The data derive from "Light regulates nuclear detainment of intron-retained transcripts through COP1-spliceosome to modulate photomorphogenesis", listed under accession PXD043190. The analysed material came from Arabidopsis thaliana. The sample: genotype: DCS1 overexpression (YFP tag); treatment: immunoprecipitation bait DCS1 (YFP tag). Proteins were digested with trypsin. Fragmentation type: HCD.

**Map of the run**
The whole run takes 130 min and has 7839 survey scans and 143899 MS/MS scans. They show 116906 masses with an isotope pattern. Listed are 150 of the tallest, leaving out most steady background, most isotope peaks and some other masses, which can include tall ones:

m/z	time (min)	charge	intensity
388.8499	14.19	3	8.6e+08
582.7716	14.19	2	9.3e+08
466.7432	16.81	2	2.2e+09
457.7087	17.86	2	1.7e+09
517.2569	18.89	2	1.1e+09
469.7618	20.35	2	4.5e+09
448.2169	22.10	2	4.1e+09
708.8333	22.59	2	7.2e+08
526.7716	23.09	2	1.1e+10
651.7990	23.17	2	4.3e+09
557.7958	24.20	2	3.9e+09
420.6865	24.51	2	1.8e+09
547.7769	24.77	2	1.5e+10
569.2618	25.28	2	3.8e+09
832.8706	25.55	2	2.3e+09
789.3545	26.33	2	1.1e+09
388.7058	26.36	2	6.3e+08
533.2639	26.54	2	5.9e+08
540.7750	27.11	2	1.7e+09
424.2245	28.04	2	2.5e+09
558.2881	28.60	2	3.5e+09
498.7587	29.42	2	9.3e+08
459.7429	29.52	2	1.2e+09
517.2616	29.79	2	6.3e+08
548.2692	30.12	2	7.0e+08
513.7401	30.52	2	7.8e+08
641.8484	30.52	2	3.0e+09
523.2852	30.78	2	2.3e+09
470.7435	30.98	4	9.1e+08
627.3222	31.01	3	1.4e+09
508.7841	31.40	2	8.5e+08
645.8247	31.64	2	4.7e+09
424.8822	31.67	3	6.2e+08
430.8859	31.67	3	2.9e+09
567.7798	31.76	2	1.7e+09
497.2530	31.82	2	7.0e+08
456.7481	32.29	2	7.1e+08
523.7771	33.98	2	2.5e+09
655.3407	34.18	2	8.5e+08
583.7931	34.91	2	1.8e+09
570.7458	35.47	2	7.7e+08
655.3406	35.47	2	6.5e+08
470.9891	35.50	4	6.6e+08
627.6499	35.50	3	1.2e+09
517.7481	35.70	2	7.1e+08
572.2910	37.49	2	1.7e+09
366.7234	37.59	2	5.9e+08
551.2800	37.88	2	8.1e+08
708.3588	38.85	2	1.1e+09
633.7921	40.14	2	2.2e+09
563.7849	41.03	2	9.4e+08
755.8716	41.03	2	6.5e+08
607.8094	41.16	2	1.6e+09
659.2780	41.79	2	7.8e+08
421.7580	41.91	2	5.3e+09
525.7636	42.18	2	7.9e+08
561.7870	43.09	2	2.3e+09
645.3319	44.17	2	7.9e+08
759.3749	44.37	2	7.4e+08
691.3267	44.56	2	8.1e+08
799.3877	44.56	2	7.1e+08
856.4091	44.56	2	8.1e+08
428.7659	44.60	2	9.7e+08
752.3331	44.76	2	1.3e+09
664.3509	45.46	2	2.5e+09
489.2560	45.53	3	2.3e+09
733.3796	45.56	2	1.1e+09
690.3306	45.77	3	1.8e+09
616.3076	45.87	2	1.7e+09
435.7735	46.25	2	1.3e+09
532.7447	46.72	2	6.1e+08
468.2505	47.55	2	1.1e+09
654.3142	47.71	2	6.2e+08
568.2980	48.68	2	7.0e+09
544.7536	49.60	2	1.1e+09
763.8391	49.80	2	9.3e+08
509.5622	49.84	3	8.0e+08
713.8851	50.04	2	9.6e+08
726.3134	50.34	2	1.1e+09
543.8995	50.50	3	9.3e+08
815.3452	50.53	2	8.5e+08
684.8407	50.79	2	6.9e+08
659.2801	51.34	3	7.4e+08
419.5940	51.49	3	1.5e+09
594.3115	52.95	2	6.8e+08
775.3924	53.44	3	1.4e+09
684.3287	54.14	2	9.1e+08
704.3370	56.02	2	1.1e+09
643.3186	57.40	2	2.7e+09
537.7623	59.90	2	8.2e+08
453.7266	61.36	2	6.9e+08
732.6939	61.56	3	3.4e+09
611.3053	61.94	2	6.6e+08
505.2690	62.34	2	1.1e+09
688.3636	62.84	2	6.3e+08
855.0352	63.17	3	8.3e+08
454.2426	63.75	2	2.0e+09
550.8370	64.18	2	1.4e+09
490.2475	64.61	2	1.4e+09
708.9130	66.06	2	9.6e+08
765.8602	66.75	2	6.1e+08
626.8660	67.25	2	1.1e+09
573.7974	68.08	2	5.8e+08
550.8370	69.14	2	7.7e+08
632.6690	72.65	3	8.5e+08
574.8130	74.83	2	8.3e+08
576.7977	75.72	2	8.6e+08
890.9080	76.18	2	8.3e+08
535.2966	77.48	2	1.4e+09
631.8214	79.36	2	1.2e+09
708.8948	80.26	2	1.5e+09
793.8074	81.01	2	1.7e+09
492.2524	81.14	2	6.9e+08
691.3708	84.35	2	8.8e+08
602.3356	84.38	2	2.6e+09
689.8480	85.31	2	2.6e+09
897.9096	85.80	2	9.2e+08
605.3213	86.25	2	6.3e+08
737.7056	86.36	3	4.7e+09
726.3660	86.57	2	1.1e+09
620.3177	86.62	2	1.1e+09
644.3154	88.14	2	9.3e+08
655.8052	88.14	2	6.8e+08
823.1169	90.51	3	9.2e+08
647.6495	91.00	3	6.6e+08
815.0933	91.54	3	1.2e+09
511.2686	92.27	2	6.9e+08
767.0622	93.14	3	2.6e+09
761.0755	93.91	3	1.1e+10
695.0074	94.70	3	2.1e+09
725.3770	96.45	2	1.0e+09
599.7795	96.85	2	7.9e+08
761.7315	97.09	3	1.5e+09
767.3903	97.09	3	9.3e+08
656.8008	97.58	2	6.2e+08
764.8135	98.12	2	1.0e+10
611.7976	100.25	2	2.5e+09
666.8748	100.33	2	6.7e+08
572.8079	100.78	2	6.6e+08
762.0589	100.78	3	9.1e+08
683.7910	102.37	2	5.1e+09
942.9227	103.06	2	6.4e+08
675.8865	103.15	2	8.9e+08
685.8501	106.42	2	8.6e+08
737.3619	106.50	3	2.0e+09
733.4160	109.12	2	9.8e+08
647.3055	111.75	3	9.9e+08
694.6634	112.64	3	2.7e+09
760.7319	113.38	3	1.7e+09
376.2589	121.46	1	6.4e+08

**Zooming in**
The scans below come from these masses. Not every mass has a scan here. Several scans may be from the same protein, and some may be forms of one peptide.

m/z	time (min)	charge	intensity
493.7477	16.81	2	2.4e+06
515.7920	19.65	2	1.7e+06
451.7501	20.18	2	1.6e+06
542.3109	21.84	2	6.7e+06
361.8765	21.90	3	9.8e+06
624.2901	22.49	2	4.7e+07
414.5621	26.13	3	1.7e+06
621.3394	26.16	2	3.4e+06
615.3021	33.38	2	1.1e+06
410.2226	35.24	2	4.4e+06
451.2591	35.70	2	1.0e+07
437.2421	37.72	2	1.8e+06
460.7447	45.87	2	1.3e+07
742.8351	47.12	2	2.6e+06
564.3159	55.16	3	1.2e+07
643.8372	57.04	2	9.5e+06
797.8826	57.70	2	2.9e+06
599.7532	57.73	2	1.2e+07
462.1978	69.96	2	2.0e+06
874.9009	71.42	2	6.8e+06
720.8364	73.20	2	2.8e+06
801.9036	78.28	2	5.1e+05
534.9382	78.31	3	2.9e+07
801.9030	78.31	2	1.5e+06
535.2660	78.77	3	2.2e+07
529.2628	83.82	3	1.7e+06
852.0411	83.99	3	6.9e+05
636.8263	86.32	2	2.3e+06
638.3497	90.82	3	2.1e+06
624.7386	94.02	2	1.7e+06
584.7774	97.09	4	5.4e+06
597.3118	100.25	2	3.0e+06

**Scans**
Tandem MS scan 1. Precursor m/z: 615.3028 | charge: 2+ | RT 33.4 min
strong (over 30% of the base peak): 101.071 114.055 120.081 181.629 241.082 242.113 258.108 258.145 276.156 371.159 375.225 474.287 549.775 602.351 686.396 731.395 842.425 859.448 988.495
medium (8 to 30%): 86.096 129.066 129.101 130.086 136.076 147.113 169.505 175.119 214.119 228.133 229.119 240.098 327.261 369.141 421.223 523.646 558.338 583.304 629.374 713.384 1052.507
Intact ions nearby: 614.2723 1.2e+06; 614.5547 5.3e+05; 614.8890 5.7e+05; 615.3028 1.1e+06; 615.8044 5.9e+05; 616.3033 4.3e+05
Suggested sequence: [+42.0106]-AQEQEGAVVEK, probability 99%
Protein: hypothetical protein (AT9943_LOCUS17185, A0A7G2F8V5)
Ion assignments: 101.07 imm Q, 114.06 b1, 129.07 internal GA, 129.10 y1-H2O, 130.09 y1-NH3, 147.11 y1, 214.12 a2, 228.13 internal GAV, 229.12 internal VE, 240.10 internal QE-H2O, 242.11 b2, 258.11 internal QE, 258.15 y2-H2O, 276.16 y2, 371.16 b3, 375.23 y3, 421.22 y8-H2O++, 474.29 y4, 549.78 y10-H2O++, 602.35 y6, 713.38 y7-H2O, 731.40 y7, 842.43 y8-NH3, 859.45 y8, 988.50 y9

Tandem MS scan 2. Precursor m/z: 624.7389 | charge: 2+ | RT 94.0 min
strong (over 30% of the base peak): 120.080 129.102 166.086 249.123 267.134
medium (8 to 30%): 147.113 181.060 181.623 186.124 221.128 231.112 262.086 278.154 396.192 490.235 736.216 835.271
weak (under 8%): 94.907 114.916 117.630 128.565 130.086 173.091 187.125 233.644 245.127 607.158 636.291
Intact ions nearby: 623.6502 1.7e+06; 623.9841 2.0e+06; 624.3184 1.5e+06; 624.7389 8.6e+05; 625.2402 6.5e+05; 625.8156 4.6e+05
Suggested sequence: NM[+15.9949]DDDEVFTF, probability 99%
Protein: Pyridoxal 5'-phosphate synthase subunit PDX1.3 (PDX13, Q8L940) (or a close relative)
Ion assignments: 120.08 imm F, 166.09 y1, 249.12 y2-H2O, 262.09 b2, 267.13 y2, 396.19 y3-H2O, 607.16 b5, 736.22 b6, 835.27 b7

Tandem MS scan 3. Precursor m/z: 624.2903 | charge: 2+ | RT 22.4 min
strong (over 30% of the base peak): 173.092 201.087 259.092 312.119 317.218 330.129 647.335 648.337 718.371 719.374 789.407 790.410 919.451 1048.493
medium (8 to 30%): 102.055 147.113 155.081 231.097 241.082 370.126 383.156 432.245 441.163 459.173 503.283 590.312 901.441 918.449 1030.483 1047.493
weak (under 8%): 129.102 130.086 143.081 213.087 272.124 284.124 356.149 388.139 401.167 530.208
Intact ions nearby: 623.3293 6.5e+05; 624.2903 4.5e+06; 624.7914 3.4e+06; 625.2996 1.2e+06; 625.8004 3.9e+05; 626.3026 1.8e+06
Suggested sequence: AEEEAAGSADGLK, probability 99%
Protein: Calnexin homolog 1 (CNX1, P29402)
Ion assignments: 102.06 imm E, 129.10 y1-H2O, 130.09 y1-NH3, 143.08 internal AA, 147.11 y1, 173.09 a2, 201.09 b2, 231.10 internal EE-CO, 241.08 internal EE-H2O, 259.09 internal EE, 272.12 internal EAA, 312.12 b3-H2O, 317.22 y3, 330.13 b3, 401.17 internal EEAA, 432.25 y4, 441.16 b4-H2O, 459.17 b4, 503.28 y5, 530.21 b5, 590.31 y6, 647.34 y7, 718.37 y8, 789.41 y9, 918.45 y10, 1047.49 y11

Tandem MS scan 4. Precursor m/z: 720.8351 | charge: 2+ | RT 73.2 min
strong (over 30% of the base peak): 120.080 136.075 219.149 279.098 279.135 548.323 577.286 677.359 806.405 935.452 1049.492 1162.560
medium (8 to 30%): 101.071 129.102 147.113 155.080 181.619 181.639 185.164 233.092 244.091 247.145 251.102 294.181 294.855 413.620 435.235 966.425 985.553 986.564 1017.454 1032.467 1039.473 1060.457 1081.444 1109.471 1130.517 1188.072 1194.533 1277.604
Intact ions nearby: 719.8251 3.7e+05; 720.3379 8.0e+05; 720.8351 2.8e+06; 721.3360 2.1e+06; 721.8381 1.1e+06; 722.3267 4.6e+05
Suggested sequence: YDINEEELRPY, probability 99%
Protein: Organellar oligopeptidase A, chloroplastic/mitochondrial (OOP, Q94AM1) (or a close relative)
Ion assignments: 136.08 imm Y, 244.09 internal NE, 251.10 a2, 279.10 b2, 279.14 y2, 435.24 y3, 548.32 y4, 677.36 y5, 806.41 y6, 935.45 y7, 1032.47 y8-NH3, 1049.49 y8, 1277.60 y10

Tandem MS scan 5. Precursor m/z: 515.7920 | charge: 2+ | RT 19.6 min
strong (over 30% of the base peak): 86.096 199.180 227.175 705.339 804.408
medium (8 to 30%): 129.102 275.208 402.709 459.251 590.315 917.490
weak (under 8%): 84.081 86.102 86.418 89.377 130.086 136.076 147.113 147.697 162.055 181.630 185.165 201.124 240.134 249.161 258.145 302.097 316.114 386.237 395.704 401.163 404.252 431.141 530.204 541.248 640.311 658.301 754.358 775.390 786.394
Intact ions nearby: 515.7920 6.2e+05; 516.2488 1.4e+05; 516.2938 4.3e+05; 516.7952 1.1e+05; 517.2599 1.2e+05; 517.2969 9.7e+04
Suggested sequence: ILVDGEEKK, probability 99%
Protein: Calnexin homolog 1 (CNX1, P29402) (or a close relative)
Ion assignments: 84.08 imm K-NH3, 86.10 imm L/I, 129.10 y1-H2O, 130.09 y1-NH3, 147.11 y1, 199.18 a2, 227.18 b2, 258.15 y4-H2O++, 275.21 y2, 302.10 internal DGE, 316.11 internal GEE, 386.24 y3-H2O, 402.71 y7++, 404.25 y3, 431.14 internal DGEE, 459.25 y8++, 590.32 y5, 705.34 y6, 786.39 y7-H2O, 804.41 y7, 917.49 y8

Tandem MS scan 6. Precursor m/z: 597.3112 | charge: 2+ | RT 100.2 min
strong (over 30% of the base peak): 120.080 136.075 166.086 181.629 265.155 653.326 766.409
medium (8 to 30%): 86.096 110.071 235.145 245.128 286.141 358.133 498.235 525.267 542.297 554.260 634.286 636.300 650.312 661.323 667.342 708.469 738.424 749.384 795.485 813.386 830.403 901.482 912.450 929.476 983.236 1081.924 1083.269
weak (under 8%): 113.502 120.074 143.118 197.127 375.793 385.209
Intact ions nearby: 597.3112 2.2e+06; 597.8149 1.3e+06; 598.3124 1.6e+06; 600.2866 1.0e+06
Suggested sequence: VPVDNQLYVF, probability 99%
Protein: thiohydroximate-O-sulfate sulfate/sulfur-lyase (nitrile-forming) (AT9943_LOCUS10409, A0A7G2EIY8)
Ion assignments: 86.10 imm L/I, 120.08 imm F, 136.08 imm Y, 166.09 y1, 197.13 b2, 265.16 y2, 525.27 b5, 554.26 internal PVDNQ, 636.30 b6-NH3, 653.33 b6, 667.34 internal PVDNQL, 749.38 b7-NH3, 766.41 b7, 901.48 a8, 912.45 b8-NH3, 929.48 b8

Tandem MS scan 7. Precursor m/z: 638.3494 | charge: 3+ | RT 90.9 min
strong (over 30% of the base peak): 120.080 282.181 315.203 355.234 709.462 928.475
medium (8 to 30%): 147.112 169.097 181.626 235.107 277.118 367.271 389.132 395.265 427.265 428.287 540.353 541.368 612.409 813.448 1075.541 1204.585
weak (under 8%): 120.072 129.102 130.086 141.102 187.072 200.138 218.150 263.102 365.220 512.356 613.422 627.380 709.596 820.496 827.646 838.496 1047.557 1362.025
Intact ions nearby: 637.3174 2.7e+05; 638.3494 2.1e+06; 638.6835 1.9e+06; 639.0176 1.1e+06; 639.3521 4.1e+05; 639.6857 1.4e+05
Suggested sequence: KANLLSGEDFEPALIPAK, probability 99%
Protein: Calnexin homolog 1 (CNX1, P29402)
Ion assignments: 120.08 imm F, 129.10 y1-H2O, 130.09 y1-NH3, 141.10 internal PA-CO, 147.11 y1, 169.10 internal PA, 187.07 internal GE, 200.14 b2, 218.15 y2, 235.11 internal DF-CO, 263.10 internal DF, 277.12 internal FE, 282.18 internal PAL, 315.20 y3, 355.23 y7++, 389.13 internal SGED, 395.27 internal PALI, 427.27 b4, 428.29 y4, 512.36 a5, 540.35 b5, 541.37 y5, 612.41 y6, 627.38 b6, 709.46 y7, 813.45 b8, 820.50 y8-H2O, 838.50 y8, 928.48 b9, 1075.54 b10, 1204.59 b11

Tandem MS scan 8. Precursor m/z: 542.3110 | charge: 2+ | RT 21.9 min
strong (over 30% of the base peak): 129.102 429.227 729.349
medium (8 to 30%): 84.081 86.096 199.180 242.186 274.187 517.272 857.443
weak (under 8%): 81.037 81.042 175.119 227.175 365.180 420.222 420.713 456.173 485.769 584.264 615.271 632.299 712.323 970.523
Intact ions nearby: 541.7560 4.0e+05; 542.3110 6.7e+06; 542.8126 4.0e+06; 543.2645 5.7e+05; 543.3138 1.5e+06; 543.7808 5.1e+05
Suggested sequence: ILKPDNEVR, probability 99%
Protein: Calnexin homolog 1 (CNX1, P29402)
Ion assignments: 84.08 imm K-NH3, 86.10 imm L/I, 175.12 y1, 199.18 a2, 227.18 b2, 242.19 internal LK, 274.19 y2, 365.18 y6++, 420.22 y7-H2O++, 420.71 y7-NH3++, 429.23 y7++, 456.17 internal PDNE, 485.77 y8++, 517.27 y4, 615.27 y5-NH3, 632.30 y5, 712.32 y6-NH3, 729.35 y6, 857.44 y7, 970.52 y8

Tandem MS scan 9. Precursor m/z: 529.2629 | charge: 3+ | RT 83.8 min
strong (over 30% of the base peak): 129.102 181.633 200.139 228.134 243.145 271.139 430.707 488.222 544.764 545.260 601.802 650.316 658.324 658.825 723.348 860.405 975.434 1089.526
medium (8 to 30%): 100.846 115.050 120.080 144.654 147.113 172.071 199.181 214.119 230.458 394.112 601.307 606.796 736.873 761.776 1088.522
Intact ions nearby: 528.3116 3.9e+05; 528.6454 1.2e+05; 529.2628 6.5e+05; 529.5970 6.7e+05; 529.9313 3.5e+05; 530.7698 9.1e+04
Suggested sequence: GGGVNLIDHFN[-17.0265]GQFK, probability 55%; GGGVNLIDHFNGQ[-17.0265]FK, probability 15%
The peaks do not settle the modification site.
Protein: hypothetical protein (AT9943_LOCUS12992, A0A7G2ES21), if the peptide is right
Ion assignments (best match): 115.05 b2, 120.08 imm F, 129.10 y1-H2O, 147.11 y1, 172.07 b3, 200.14 internal NL-CO, 214.12 internal VN, 228.13 internal NL, 243.15 a4, 271.14 b4, 430.71 y7++, 488.22 y8++, 544.76 y9++, 545.26 b11-H2O++, 601.31 y10++, 658.32 y11++, 658.83 y11++ M+1, 723.35 y6, 860.41 y7, 975.43 y8, 1088.52 y9, 1089.53 b11-H2O

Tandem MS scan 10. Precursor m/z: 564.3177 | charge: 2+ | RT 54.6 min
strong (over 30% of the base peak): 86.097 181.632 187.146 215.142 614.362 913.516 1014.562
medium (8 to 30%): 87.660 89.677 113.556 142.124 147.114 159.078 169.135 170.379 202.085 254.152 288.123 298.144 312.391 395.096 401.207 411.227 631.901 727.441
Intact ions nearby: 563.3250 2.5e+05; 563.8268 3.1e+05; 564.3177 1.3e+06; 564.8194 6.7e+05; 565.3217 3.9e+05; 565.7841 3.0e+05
Suggested sequence: ITGEIPAEIGK, probability 99%
Protein: DNA damage-repair/toleration protein DRT100 (DRT100, Q00874)
Ion assignments: 86.10 imm L/I, 147.11 y1, 159.08 internal TG, 187.15 a2, 215.14 b2, 254.15 b3-H2O, 288.12 internal TGE, 298.14 internal PAE, 401.21 b4, 411.23 internal EIPA, 614.36 y6, 727.44 y7, 913.52 y9, 1014.56 y10

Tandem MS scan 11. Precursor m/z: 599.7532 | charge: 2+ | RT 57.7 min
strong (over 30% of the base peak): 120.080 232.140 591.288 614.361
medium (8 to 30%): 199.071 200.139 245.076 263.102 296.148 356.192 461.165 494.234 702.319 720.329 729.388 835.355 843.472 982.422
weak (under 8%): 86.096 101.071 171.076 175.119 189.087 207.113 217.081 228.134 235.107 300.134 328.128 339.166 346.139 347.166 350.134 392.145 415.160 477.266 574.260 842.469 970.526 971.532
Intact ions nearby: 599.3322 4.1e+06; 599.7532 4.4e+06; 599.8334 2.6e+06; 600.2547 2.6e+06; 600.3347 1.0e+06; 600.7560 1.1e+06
Suggested sequence: ESFDEPFDGR, probability 99%
Protein: Calnexin homolog 1 (CNX1, P29402) (or a close relative)
Ion assignments: 120.08 imm F, 175.12 y1, 189.09 a2, 199.07 b2-H2O, 207.11 internal SF-CO, 217.08 b2, 232.14 y2, 235.11 internal SF, 245.08 internal DE, 263.10 internal FD, 296.15 y5++, 346.14 b3-H2O, 347.17 y3, 350.13 internal SFD, 392.15 internal FDE, 461.17 b4-H2O, 494.23 y4, 574.26 y5-NH3, 591.29 y5, 702.32 y6-H2O, 720.33 y6, 835.36 y7, 982.42 y8

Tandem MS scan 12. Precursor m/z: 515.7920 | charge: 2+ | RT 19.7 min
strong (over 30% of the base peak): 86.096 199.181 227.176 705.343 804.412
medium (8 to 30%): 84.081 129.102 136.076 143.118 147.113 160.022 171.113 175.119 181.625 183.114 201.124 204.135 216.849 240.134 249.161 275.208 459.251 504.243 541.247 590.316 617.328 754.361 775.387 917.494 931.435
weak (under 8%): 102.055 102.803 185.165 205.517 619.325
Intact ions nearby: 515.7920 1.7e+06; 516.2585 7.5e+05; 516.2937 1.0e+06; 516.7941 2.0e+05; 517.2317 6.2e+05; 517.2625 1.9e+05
The same precursor as scan 5 and at about the same time. The peaks in common include scan 5's b2, y1, y2, y5, y6, y7, y8 and y8++.
Suggested sequence: ILVDGEEKK, probability 99%
Protein: Calnexin homolog 1 (CNX1, P29402) (or a close relative)
Ion assignments: 84.08 imm K-NH3, 86.10 imm L/I, 102.06 imm E, 129.10 y1-H2O, 147.11 y1, 199.18 a2, 227.18 b2, 275.21 y2, 459.25 y8++, 590.32 y5, 705.34 y6, 804.41 y7, 917.49 y8

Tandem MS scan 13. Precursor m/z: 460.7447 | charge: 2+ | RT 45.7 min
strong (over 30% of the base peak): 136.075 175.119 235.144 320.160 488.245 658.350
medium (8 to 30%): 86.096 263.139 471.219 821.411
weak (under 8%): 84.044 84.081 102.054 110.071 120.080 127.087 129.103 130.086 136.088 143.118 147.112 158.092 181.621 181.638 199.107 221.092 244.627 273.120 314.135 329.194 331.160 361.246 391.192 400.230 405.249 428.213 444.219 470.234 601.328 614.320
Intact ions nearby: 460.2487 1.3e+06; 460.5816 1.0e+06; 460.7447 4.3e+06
Suggested sequence: VYGLPTDR, probability 99%
Protein: Alanine--tRNA ligase (ALATS, P36428)
Ion assignments: 86.10 imm L/I, 136.08 imm Y, 158.09 y1-NH3, 175.12 y1, 199.11 internal PT, 221.09 internal YG, 235.14 a2, 244.63 y4++, 263.14 b2, 273.12 y2-NH3, 314.14 internal PTD, 320.16 b3, 391.19 y3, 470.23 y4-H2O, 471.22 y4-NH3, 488.25 y4, 601.33 y5, 658.35 y6, 821.41 y7

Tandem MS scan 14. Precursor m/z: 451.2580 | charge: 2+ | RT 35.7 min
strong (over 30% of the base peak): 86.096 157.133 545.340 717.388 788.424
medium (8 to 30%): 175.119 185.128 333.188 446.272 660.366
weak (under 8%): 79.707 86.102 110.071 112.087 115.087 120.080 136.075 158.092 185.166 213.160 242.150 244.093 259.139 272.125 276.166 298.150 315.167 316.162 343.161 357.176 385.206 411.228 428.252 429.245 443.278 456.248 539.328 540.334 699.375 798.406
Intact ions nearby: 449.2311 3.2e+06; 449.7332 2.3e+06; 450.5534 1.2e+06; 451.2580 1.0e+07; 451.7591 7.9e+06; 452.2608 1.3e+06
Suggested sequence: LAGDVIGTR, probability 99%
Protein: Chlorophyll a-b binding protein CP29.1, chloroplastic (LHCB4.1, Q07473)
Ion assignments: 86.10 imm L/I, 112.09 imm R-NH3, 157.13 a2, 158.09 y1-NH3, 175.12 y1, 185.13 b2, 185.17 internal VI-CO, 213.16 internal VI, 242.15 b3, 244.09 internal AGD, 259.14 y2-NH3, 272.13 internal GDV, 276.17 y2, 316.16 y3-NH3, 333.19 y3, 343.16 internal AGDV, 357.18 b4, 385.21 internal GDVI, 428.25 a5, 429.25 y4-NH3, 446.27 y4, 456.25 b5, 545.34 y5, 660.37 y6, 699.38 y7-H2O, 717.39 y7, 788.42 y8

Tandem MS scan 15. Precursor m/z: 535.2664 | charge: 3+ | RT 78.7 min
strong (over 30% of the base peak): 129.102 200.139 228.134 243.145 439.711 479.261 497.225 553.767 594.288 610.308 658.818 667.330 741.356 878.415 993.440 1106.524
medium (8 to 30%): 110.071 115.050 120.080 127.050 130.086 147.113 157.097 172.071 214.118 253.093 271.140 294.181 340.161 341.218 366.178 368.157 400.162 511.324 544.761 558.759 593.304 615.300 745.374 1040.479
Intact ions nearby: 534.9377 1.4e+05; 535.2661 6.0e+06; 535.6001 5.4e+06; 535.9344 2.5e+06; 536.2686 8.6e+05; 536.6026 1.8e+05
Suggested sequence: GGGVNLIDHFN[+0.9840]GQFK, probability 99%
Protein: hypothetical protein (AT9943_LOCUS12992, A0A7G2ES21)
Ion assignments: 110.07 imm H, 115.05 b2, 120.08 imm F, 129.10 y1-H2O, 130.09 y1-NH3, 147.11 y1, 157.10 internal GV, 172.07 b3, 200.14 internal NL-CO, 214.12 internal VN, 228.13 internal NL, 243.15 a4, 253.09 internal DH, 271.14 b4, 294.18 y2, 341.22 internal NLI, 366.18 internal IDH, 368.16 b5-NH3, 400.16 internal DHF, 439.71 y7++, 479.26 y4, 497.23 y8++, 544.76 y9-H2O++, 553.77 y9++, 594.29 y5, 610.31 y10++, 658.82 y11-NH3++, 667.33 y11++, 741.36 y6, 745.37 y13++, 878.42 y7, 993.44 y8, 1106.52 y9

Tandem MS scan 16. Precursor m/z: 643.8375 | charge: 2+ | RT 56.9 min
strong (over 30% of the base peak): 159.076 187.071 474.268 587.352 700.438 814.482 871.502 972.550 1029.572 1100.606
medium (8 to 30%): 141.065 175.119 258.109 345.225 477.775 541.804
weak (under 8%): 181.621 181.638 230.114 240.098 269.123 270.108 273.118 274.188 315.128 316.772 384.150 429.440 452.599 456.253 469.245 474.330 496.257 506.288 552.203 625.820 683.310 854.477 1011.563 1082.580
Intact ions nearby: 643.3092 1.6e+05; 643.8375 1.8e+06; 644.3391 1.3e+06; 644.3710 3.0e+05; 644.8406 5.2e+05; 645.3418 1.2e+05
Suggested sequence: GEAGTGNIIEAVR, probability 99%
Protein: Pyridoxal 5'-phosphate synthase subunit PDX1.3 (PDX13, Q8L940)
Ion assignments: 159.08 a2, 175.12 y1, 187.07 b2, 230.11 a3, 240.10 b3-H2O, 258.11 b3, 273.12 internal TGN, 274.19 y2, 315.13 b4, 345.23 y3, 456.25 y4-H2O, 474.27 y4, 477.78 y9-H2O++, 506.29 y10-H2O++, 541.80 y11-H2O++, 587.35 y5, 700.44 y6, 814.48 y7, 854.48 y8-NH3, 871.50 y8, 972.55 y9, 1011.56 y10-H2O, 1029.57 y10, 1100.61 y11

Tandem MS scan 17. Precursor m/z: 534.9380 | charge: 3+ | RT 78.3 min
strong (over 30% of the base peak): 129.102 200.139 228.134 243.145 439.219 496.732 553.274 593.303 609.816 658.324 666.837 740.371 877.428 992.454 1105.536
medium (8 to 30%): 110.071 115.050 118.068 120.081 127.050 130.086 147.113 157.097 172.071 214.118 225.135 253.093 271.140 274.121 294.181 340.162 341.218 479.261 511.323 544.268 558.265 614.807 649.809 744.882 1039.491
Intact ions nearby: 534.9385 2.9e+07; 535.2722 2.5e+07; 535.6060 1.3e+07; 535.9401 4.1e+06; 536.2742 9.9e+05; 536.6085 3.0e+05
Relative to scan 15, the neutral mass is about 0.99 Da lighter. Shared peaks include that scan's b2, b3, b4, y1, y2 and y4. Moved by the same mass, divided by the ion's charge: that scan's y5 to 593.30, y6 to 740.37, y7 to 877.43, y7++ to 439.22, y8 to 992.45.
Suggested sequence: GGGVNLIDHFNGQFK, probability 99%
Protein: hypothetical protein (AT9943_LOCUS12992, A0A7G2ES21)
Ion assignments: 110.07 imm H, 115.05 b2, 120.08 imm F, 129.10 y1-H2O, 130.09 y1-NH3, 147.11 y1, 157.10 internal GV, 172.07 b3, 200.14 internal NL-CO, 214.12 internal VN, 228.13 internal NL, 243.15 a4, 253.09 internal DH, 271.14 b4, 294.18 y2, 341.22 internal NLI, 439.22 y7++, 479.26 y4, 496.73 y8++, 544.27 y9-H2O++, 553.27 y9++, 593.30 y5, 609.82 y10++, 658.32 y11-NH3++, 666.84 y11++, 740.37 y6, 744.88 y13++, 877.43 y7, 992.45 y8, 1105.54 y9

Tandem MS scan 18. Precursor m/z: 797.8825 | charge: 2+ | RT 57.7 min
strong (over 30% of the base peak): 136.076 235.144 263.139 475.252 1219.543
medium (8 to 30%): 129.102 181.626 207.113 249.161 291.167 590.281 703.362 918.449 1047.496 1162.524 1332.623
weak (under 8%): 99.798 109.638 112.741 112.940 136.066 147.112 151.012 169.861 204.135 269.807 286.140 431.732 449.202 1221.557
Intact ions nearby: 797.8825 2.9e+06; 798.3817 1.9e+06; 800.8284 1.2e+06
Suggested sequence: VYLGDESQLDPSSGK, probability 99%
Protein: hypothetical protein (AT9943_LOCUS17185, A0A7G2F8V5)
Ion assignments: 129.10 y1-H2O, 136.08 imm Y, 147.11 y1, 204.14 y2, 235.14 a2, 263.14 b2, 286.14 internal LGD, 291.17 y3, 449.20 internal YLGD, 475.25 y5, 590.28 y6, 703.36 y7, 918.45 y9, 1047.50 y10, 1162.52 y11, 1219.54 y12, 1332.62 y13

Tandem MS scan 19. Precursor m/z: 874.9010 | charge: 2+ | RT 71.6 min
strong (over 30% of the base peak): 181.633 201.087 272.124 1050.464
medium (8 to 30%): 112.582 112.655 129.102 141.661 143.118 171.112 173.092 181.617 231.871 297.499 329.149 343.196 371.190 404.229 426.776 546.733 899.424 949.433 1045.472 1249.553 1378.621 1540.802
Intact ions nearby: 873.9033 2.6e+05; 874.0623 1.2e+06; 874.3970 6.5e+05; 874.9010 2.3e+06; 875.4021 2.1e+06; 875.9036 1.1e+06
Suggested sequence: AEAVEGAATSDDDLKAW, probability 90%
Protein: SKP1-like protein 1A (SKP1A, Q39255)
Ion assignments: 143.12 internal AV-CO, 171.11 internal AV, 173.09 a2, 201.09 b2, 272.12 b3, 343.20 a4, 371.19 b4, 404.23 y3, 949.43 y8, 1050.46 y9, 1249.55 y12, 1378.62 y13

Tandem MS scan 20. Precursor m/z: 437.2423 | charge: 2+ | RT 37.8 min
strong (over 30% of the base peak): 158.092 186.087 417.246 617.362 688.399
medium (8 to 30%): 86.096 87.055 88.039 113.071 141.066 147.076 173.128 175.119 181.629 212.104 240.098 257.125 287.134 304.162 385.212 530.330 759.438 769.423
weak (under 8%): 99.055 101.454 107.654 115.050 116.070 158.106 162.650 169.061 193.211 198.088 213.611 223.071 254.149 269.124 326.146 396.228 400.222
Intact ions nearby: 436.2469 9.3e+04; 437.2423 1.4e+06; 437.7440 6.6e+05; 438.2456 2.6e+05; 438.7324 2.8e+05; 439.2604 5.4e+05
Suggested sequence: NAASLLER, probability 99%
Protein: Alanine--tRNA ligase (ALATS, P36428)
Ion assignments: 86.10 imm L/I, 87.06 a1, 158.09 a2, 169.06 b2-NH3, 175.12 y1, 186.09 b2, 240.10 b3-NH3, 257.13 b3, 287.13 y2-NH3, 304.16 y2, 326.15 b4-H2O, 400.22 y3-NH3, 417.25 y3, 530.33 y4, 617.36 y5, 688.40 y6, 759.44 y7

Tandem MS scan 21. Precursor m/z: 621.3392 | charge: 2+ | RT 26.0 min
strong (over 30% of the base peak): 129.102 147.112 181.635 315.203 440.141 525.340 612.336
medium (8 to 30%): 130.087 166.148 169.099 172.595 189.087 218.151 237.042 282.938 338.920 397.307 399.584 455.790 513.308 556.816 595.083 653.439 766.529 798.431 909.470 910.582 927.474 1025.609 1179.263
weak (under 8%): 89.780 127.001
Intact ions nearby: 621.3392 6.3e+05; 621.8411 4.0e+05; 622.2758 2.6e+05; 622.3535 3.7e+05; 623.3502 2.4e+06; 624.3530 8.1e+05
Suggested sequence: ESDGSLKPLPAK, probability 99%
Protein: Alanine--tRNA ligase (ALATS, P36428)
Ion assignments: 129.10 y1-H2O, 130.09 y1-NH3, 147.11 y1, 169.10 internal PA, 189.09 a2, 218.15 y2, 315.20 y3, 455.79 y9++, 513.31 y10++, 525.34 y5, 556.82 y11++, 612.34 precursor-H2O++, 653.44 y6, 766.53 y7, 909.47 b9-H2O, 910.58 y9, 927.47 b9, 1025.61 y10

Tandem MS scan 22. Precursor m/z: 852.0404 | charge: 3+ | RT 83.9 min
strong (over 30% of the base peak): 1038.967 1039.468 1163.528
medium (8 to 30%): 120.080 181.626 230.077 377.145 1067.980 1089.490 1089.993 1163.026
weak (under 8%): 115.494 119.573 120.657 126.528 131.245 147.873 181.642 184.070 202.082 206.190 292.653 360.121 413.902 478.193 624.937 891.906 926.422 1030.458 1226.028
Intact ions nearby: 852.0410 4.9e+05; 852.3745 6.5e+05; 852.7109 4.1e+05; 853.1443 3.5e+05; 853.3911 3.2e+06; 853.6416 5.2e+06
Suggested sequence: NDFTPEEEEEVRRENQWAFE, probability 60%
Protein: SKP1-like protein 1A (SKP1A, Q39255) (or a close relative), if the peptide is right
Ion assignments: 120.08 imm F, 202.08 a2, 230.08 b2, 360.12 b3-NH3, 377.15 b3, 478.19 b4, 1030.46 y16-NH3++, 1038.97 y16++, 1039.47 y16++ M+1, 1089.49 y17++, 1089.99 y17++ M+1, 1163.03 y18++, 1163.53 y18++ M+1

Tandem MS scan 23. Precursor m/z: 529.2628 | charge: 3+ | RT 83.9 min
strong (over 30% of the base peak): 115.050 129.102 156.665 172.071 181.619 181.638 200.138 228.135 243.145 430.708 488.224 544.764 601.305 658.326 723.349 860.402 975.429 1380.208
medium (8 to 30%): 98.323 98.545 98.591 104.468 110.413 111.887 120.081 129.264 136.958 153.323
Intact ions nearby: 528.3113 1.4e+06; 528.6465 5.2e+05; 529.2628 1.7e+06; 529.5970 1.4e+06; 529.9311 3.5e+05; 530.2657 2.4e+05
Relative to scan 17, the neutral mass is about 17.03 Da lighter. The peaks in common include scan 17's b2 and b3. Shifted by that mass, divided by the ion's charge: that scan's y6 to 723.35, y7 to 860.40, y7++ to 430.71, y8 to 975.43, y8++ to 488.22.
Suggested sequence: GGGVNLIDHFN[-17.0265]GQFK, probability 55%; GGGVNLIDHFNGQ[-17.0265]FK, probability 15%
The peaks do not settle the modification site.
Protein: hypothetical protein (AT9943_LOCUS12992, A0A7G2ES21), if the peptide is right
Ion assignments (best match): 115.05 b2, 120.08 imm F, 129.10 y1-H2O, 172.07 b3, 200.14 internal NL-CO, 228.14 internal NL, 430.71 y7++, 488.22 y8++, 544.76 y9++, 601.31 y10++, 658.33 y11++, 723.35 y6, 860.40 y7, 975.43 y8

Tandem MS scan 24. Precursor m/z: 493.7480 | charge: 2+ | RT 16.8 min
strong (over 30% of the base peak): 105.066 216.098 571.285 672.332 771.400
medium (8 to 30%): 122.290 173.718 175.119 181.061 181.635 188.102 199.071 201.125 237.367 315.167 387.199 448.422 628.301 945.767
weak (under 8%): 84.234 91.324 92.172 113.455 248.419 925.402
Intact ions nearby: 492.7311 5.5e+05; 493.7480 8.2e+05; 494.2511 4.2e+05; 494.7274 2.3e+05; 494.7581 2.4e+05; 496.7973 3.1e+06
Suggested sequence: SQVTPSPDR, probability 99%
Protein: Gamma carbonic anhydrase-like 2, mitochondrial (GAMMACAL2, Q9SMN1)
Ion assignments: 175.12 y1, 188.10 a2, 199.07 b2-NH3, 201.13 internal VT, 216.10 b2, 315.17 b3, 387.20 y3, 571.29 y5, 672.33 y6, 771.40 y7

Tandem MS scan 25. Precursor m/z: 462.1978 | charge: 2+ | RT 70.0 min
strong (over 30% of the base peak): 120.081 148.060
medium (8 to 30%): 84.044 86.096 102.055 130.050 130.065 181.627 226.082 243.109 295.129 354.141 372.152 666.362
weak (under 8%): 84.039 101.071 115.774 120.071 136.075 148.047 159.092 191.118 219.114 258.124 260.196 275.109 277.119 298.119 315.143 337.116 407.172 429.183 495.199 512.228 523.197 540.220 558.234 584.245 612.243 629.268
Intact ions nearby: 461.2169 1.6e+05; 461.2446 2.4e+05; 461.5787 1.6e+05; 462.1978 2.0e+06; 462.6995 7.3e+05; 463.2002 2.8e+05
Suggested sequence: ENQWAFE, probability 99%
Protein: SKP1-like protein 1A (SKP1A, Q39255) (or a close relative)
Ion assignments: 84.04 imm E-H2O, 101.07 imm Q, 102.06 a1, 120.08 imm F, 130.05 y1-H2O, 148.06 y1, 159.09 imm W, 191.12 internal AF-CO, 219.11 internal AF, 226.08 b2-H2O, 243.11 internal NQ, 258.12 internal WA, 277.12 y2-H2O, 295.13 y2, 315.14 internal QW, 354.14 b3-H2O, 372.15 b3, 540.22 b4-H2O, 558.23 b4, 612.24 b5-NH3, 629.27 b5

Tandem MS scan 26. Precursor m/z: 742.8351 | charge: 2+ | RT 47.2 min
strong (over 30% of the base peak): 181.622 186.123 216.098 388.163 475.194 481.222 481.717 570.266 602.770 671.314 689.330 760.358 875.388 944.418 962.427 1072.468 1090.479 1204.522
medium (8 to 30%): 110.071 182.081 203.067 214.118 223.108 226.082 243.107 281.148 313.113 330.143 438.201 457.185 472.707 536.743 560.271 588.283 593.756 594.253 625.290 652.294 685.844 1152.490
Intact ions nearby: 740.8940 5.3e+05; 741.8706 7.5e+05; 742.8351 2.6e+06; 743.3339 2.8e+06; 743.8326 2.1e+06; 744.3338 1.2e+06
Suggested sequence: SYHSITADSQNVY, probability 99%
Protein: thiohydroximate-O-sulfate sulfate/sulfur-lyase (nitrile-forming) (AT9943_LOCUS10409, A0A7G2EIY8)
Ion assignments: 110.07 imm H, 182.08 y1, 186.12 internal NV-CO, 203.07 internal DS, 214.12 internal NV, 216.10 internal SQ, 223.11 a2, 243.11 internal QN, 281.15 y2, 330.14 internal SQN, 388.16 b3, 438.20 b8++, 457.19 b4-H2O, 472.71 b9-H2O++, 475.19 b4, 481.72 b9++, 536.74 b10-H2O++, 570.27 b5-H2O, 588.28 b5, 593.76 b11-H2O++, 594.25 b11-NH3++, 602.77 b11++, 652.29 b12++, 671.31 b6-H2O, 689.33 b6, 760.36 b7, 875.39 b8, 944.42 b9-H2O, 962.43 b9, 1072.47 b10-H2O, 1090.48 b10, 1204.52 b11

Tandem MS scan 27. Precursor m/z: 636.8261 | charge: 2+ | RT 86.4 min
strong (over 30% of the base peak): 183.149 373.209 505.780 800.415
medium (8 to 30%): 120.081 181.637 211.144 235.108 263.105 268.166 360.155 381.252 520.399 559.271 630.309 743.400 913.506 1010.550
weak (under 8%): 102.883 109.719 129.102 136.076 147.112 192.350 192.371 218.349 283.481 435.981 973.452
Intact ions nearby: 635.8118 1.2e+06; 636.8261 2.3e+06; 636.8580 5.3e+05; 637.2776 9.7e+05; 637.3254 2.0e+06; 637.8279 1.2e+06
Suggested sequence: FDPLGLAADPEK, probability 99%
Protein: Chlorophyll a-b binding protein CP29.1, chloroplastic (LHCB4.1, Q07473) (or a close relative)
Ion assignments: 120.08 imm F, 129.10 y1-H2O, 147.11 y1, 183.15 internal PL-CO, 211.14 internal PL, 235.11 a2, 263.11 b2, 268.17 internal PLG, 360.16 b3, 373.21 y3, 381.25 internal PLGL, 505.78 y10++, 559.27 y5, 630.31 y6, 743.40 y7, 800.42 y8, 913.51 y9, 1010.55 y10

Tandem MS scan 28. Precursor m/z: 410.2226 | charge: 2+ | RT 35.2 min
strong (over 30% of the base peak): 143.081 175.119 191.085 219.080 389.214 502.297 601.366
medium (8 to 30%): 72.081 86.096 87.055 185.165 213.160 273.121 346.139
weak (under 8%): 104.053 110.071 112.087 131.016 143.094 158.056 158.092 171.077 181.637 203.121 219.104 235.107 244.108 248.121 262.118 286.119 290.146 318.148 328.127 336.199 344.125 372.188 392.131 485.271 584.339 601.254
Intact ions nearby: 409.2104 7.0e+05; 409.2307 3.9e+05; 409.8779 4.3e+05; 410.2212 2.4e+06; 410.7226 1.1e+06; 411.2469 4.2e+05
Suggested sequence: SMVIVDR, probability 99%
Protein: Phosphoglycerate mutase-like protein (PGM, Q8GY96) (or a close relative)
Ion assignments: 72.08 imm V, 86.10 imm L/I, 104.05 imm M, 112.09 imm R-NH3, 158.09 y1-NH3, 175.12 y1, 185.17 internal VI-CO, 191.09 a2, 213.16 internal VI, 219.08 b2, 273.12 y2-NH3, 290.15 y2, 318.15 b3, 372.19 y3-NH3, 389.21 y3, 485.27 y4-NH3, 502.30 y4, 584.34 y5-NH3, 601.37 y5

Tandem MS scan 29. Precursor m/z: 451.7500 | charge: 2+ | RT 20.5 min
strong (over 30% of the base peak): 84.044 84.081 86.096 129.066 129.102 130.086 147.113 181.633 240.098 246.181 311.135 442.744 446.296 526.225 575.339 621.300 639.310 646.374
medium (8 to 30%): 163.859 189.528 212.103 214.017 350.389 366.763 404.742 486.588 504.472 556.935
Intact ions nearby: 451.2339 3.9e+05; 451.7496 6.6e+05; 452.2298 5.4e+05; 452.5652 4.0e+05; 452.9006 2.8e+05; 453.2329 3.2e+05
Suggested sequence: QQAESLVK, probability 99%
Protein: Sorting nexin 2A (SNX2A, Q8L5Z7) (or a close relative)
Ion assignments: 84.04 imm E-H2O, 84.08 imm K-NH3, 86.10 imm L/I, 129.10 y1-H2O, 130.09 y1-NH3, 147.11 y1, 240.10 b2-NH3, 246.18 y2, 311.14 b3-NH3, 442.74 precursor-H2O++, 446.30 y4, 526.23 b5-H2O, 575.34 y5, 639.31 b6-H2O, 646.37 y6

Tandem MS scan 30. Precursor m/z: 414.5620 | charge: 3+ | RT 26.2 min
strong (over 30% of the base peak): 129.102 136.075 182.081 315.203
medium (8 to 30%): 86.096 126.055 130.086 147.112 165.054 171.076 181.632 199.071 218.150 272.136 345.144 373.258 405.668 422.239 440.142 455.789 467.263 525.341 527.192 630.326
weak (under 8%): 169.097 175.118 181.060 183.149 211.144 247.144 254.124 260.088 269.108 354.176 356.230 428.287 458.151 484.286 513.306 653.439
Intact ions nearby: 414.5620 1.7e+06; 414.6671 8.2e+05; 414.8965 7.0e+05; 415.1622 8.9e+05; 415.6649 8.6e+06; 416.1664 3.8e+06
Same neutral mass as scan 21, at another charge and at about the same time. Recurring here: that scan's y1, y2, y3, y5, y6, y9++ and y10++.
Suggested sequence: ESDGSLKPLPAK, probability 99%
Protein: Alanine--tRNA ligase (ALATS, P36428)
Ion assignments: 86.10 imm L/I, 129.10 y1-H2O, 130.09 y1-NH3, 147.11 y1, 199.07 b2-H2O, 218.15 y2, 260.09 internal SDG, 315.20 y3, 428.29 y4, 455.79 y9++, 458.15 b5-H2O, 513.31 y10++, 525.34 y5, 653.44 y6

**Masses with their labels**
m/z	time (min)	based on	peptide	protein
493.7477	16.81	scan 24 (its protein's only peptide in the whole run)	SQVTPSPDR	GAMMACAL2 (rests on one peptide)
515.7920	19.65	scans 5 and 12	ILVDGEEKK	CNX1 (or a close relative)
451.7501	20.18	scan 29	QQAESLVK	SNX2A (or a close relative)
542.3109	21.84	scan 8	ILKPDNEVR	CNX1
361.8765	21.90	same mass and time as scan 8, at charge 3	ILKPDNEVR	CNX1
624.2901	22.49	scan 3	AEEEAAGSADGLK	CNX1
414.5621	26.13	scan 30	ESDGSLKPLPAK	ALATS
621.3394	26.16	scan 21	ESDGSLKPLPAK	ALATS
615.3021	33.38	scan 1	[+42.0106]-AQEQEGAVVEK	hypothetical protein (A0A7G2F8V5)
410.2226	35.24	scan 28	SMVIVDR	PGM (or a close relative)
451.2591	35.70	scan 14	LAGDVIGTR	LHCB4.1
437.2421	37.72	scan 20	NAASLLER	ALATS
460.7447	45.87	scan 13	VYGLPTDR	ALATS
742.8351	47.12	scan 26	SYHSITADSQNVY	thiohydroximate-O-sulfate sulfate/sulfur-lyase (nitrile-forming) (A0A7G2EIY8)
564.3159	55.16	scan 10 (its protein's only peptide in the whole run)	ITGEIPAEIGK	DRT100 (rests on one peptide)
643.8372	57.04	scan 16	GEAGTGNIIEAVR	PDX13
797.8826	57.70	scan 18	VYLGDESQLDPSSGK	hypothetical protein (A0A7G2F8V5)
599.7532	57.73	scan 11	ESFDEPFDGR	CNX1 (or a close relative)
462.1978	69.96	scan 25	ENQWAFE	SKP1A (or a close relative)
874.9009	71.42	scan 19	AEAVEGAATSDDDLKAW	SKP1A
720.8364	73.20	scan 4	YDINEEELRPY	OOP (or a close relative)
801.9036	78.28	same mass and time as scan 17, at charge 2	GGGVNLIDHFNGQFK	hypothetical protein (A0A7G2ES21)
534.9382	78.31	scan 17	GGGVNLIDHFNGQFK	hypothetical protein (A0A7G2ES21)
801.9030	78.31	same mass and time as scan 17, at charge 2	GGGVNLIDHFNGQFK	hypothetical protein (A0A7G2ES21)
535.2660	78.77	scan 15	GGGVNLIDHFN[+0.9840]GQFK	hypothetical protein (A0A7G2ES21)
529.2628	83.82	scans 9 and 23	GGGVNLIDHFN[-17.0265]GQFK (uncertain)	hypothetical protein (A0A7G2ES21), if the peptide is right
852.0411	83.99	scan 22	NDFTPEEEEEVRRENQWAFE (uncertain)	SKP1A (or a close relative), if the peptide is right
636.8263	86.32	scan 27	FDPLGLAADPEK	LHCB4.1 (or a close relative)
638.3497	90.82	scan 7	KANLLSGEDFEPALIPAK	CNX1
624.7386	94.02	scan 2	NM[+15.9949]DDDEVFTF	PDX13 (or a close relative)
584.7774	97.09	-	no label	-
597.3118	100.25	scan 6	VPVDNQLYVF	thiohydroximate-O-sulfate sulfate/sulfur-lyase (nitrile-forming) (A0A7G2EIY8)

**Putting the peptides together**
- Scans 1 and 18: 2 peptides of hypothetical protein (AT9943_LOCUS17185, A0A7G2F8V5). These scans cover residues 2-12 and 248-262 of its 447 residues.
- Scans 2 and 16: 2 peptides of Pyridoxal 5'-phosphate synthase subunit PDX1.3 (PDX13, Q8L940). These scans cover residues 166-178 and 192-201 of its 309 residues. 1 of the peptides could also come from a close relative.
- Scans 3, 5, 7, 8, 11 and 12: 5 peptides of Calnexin homolog 1 (CNX1, P29402). These scans cover residues 33-42, 186-221 and 414-426 of its 530 residues. 2 of the peptides could also come from a close relative.
- Scans 6 and 26: 2 peptides of thiohydroximate-O-sulfate sulfate/sulfur-lyase (nitrile-forming) (AT9943_LOCUS10409, A0A7G2EIY8). These scans cover residues 46-55 and 127-139 of its 329 residues.
- Scans 13, 20, 21 and 30: 3 peptides of Alanine--tRNA ligase (ALATS, P36428). These scans cover residues 179-186, 278-289 and 807-814 of its 1003 residues.
- Scans 14 and 27: 2 peptides of Chlorophyll a-b binding protein CP29.1, chloroplastic (LHCB4.1, Q07473). These scans cover residues 105-113 and 223-234 of its 290 residues. 1 of the peptides could also come from a close relative.
- Scans 19 and 25: 2 peptides of SKP1-like protein 1A (SKP1A, Q39255). These scans cover residues 70-86 and 154-160 of its 160 residues. 1 of the peptides could also come from a close relative. Scan 22 may belong here too.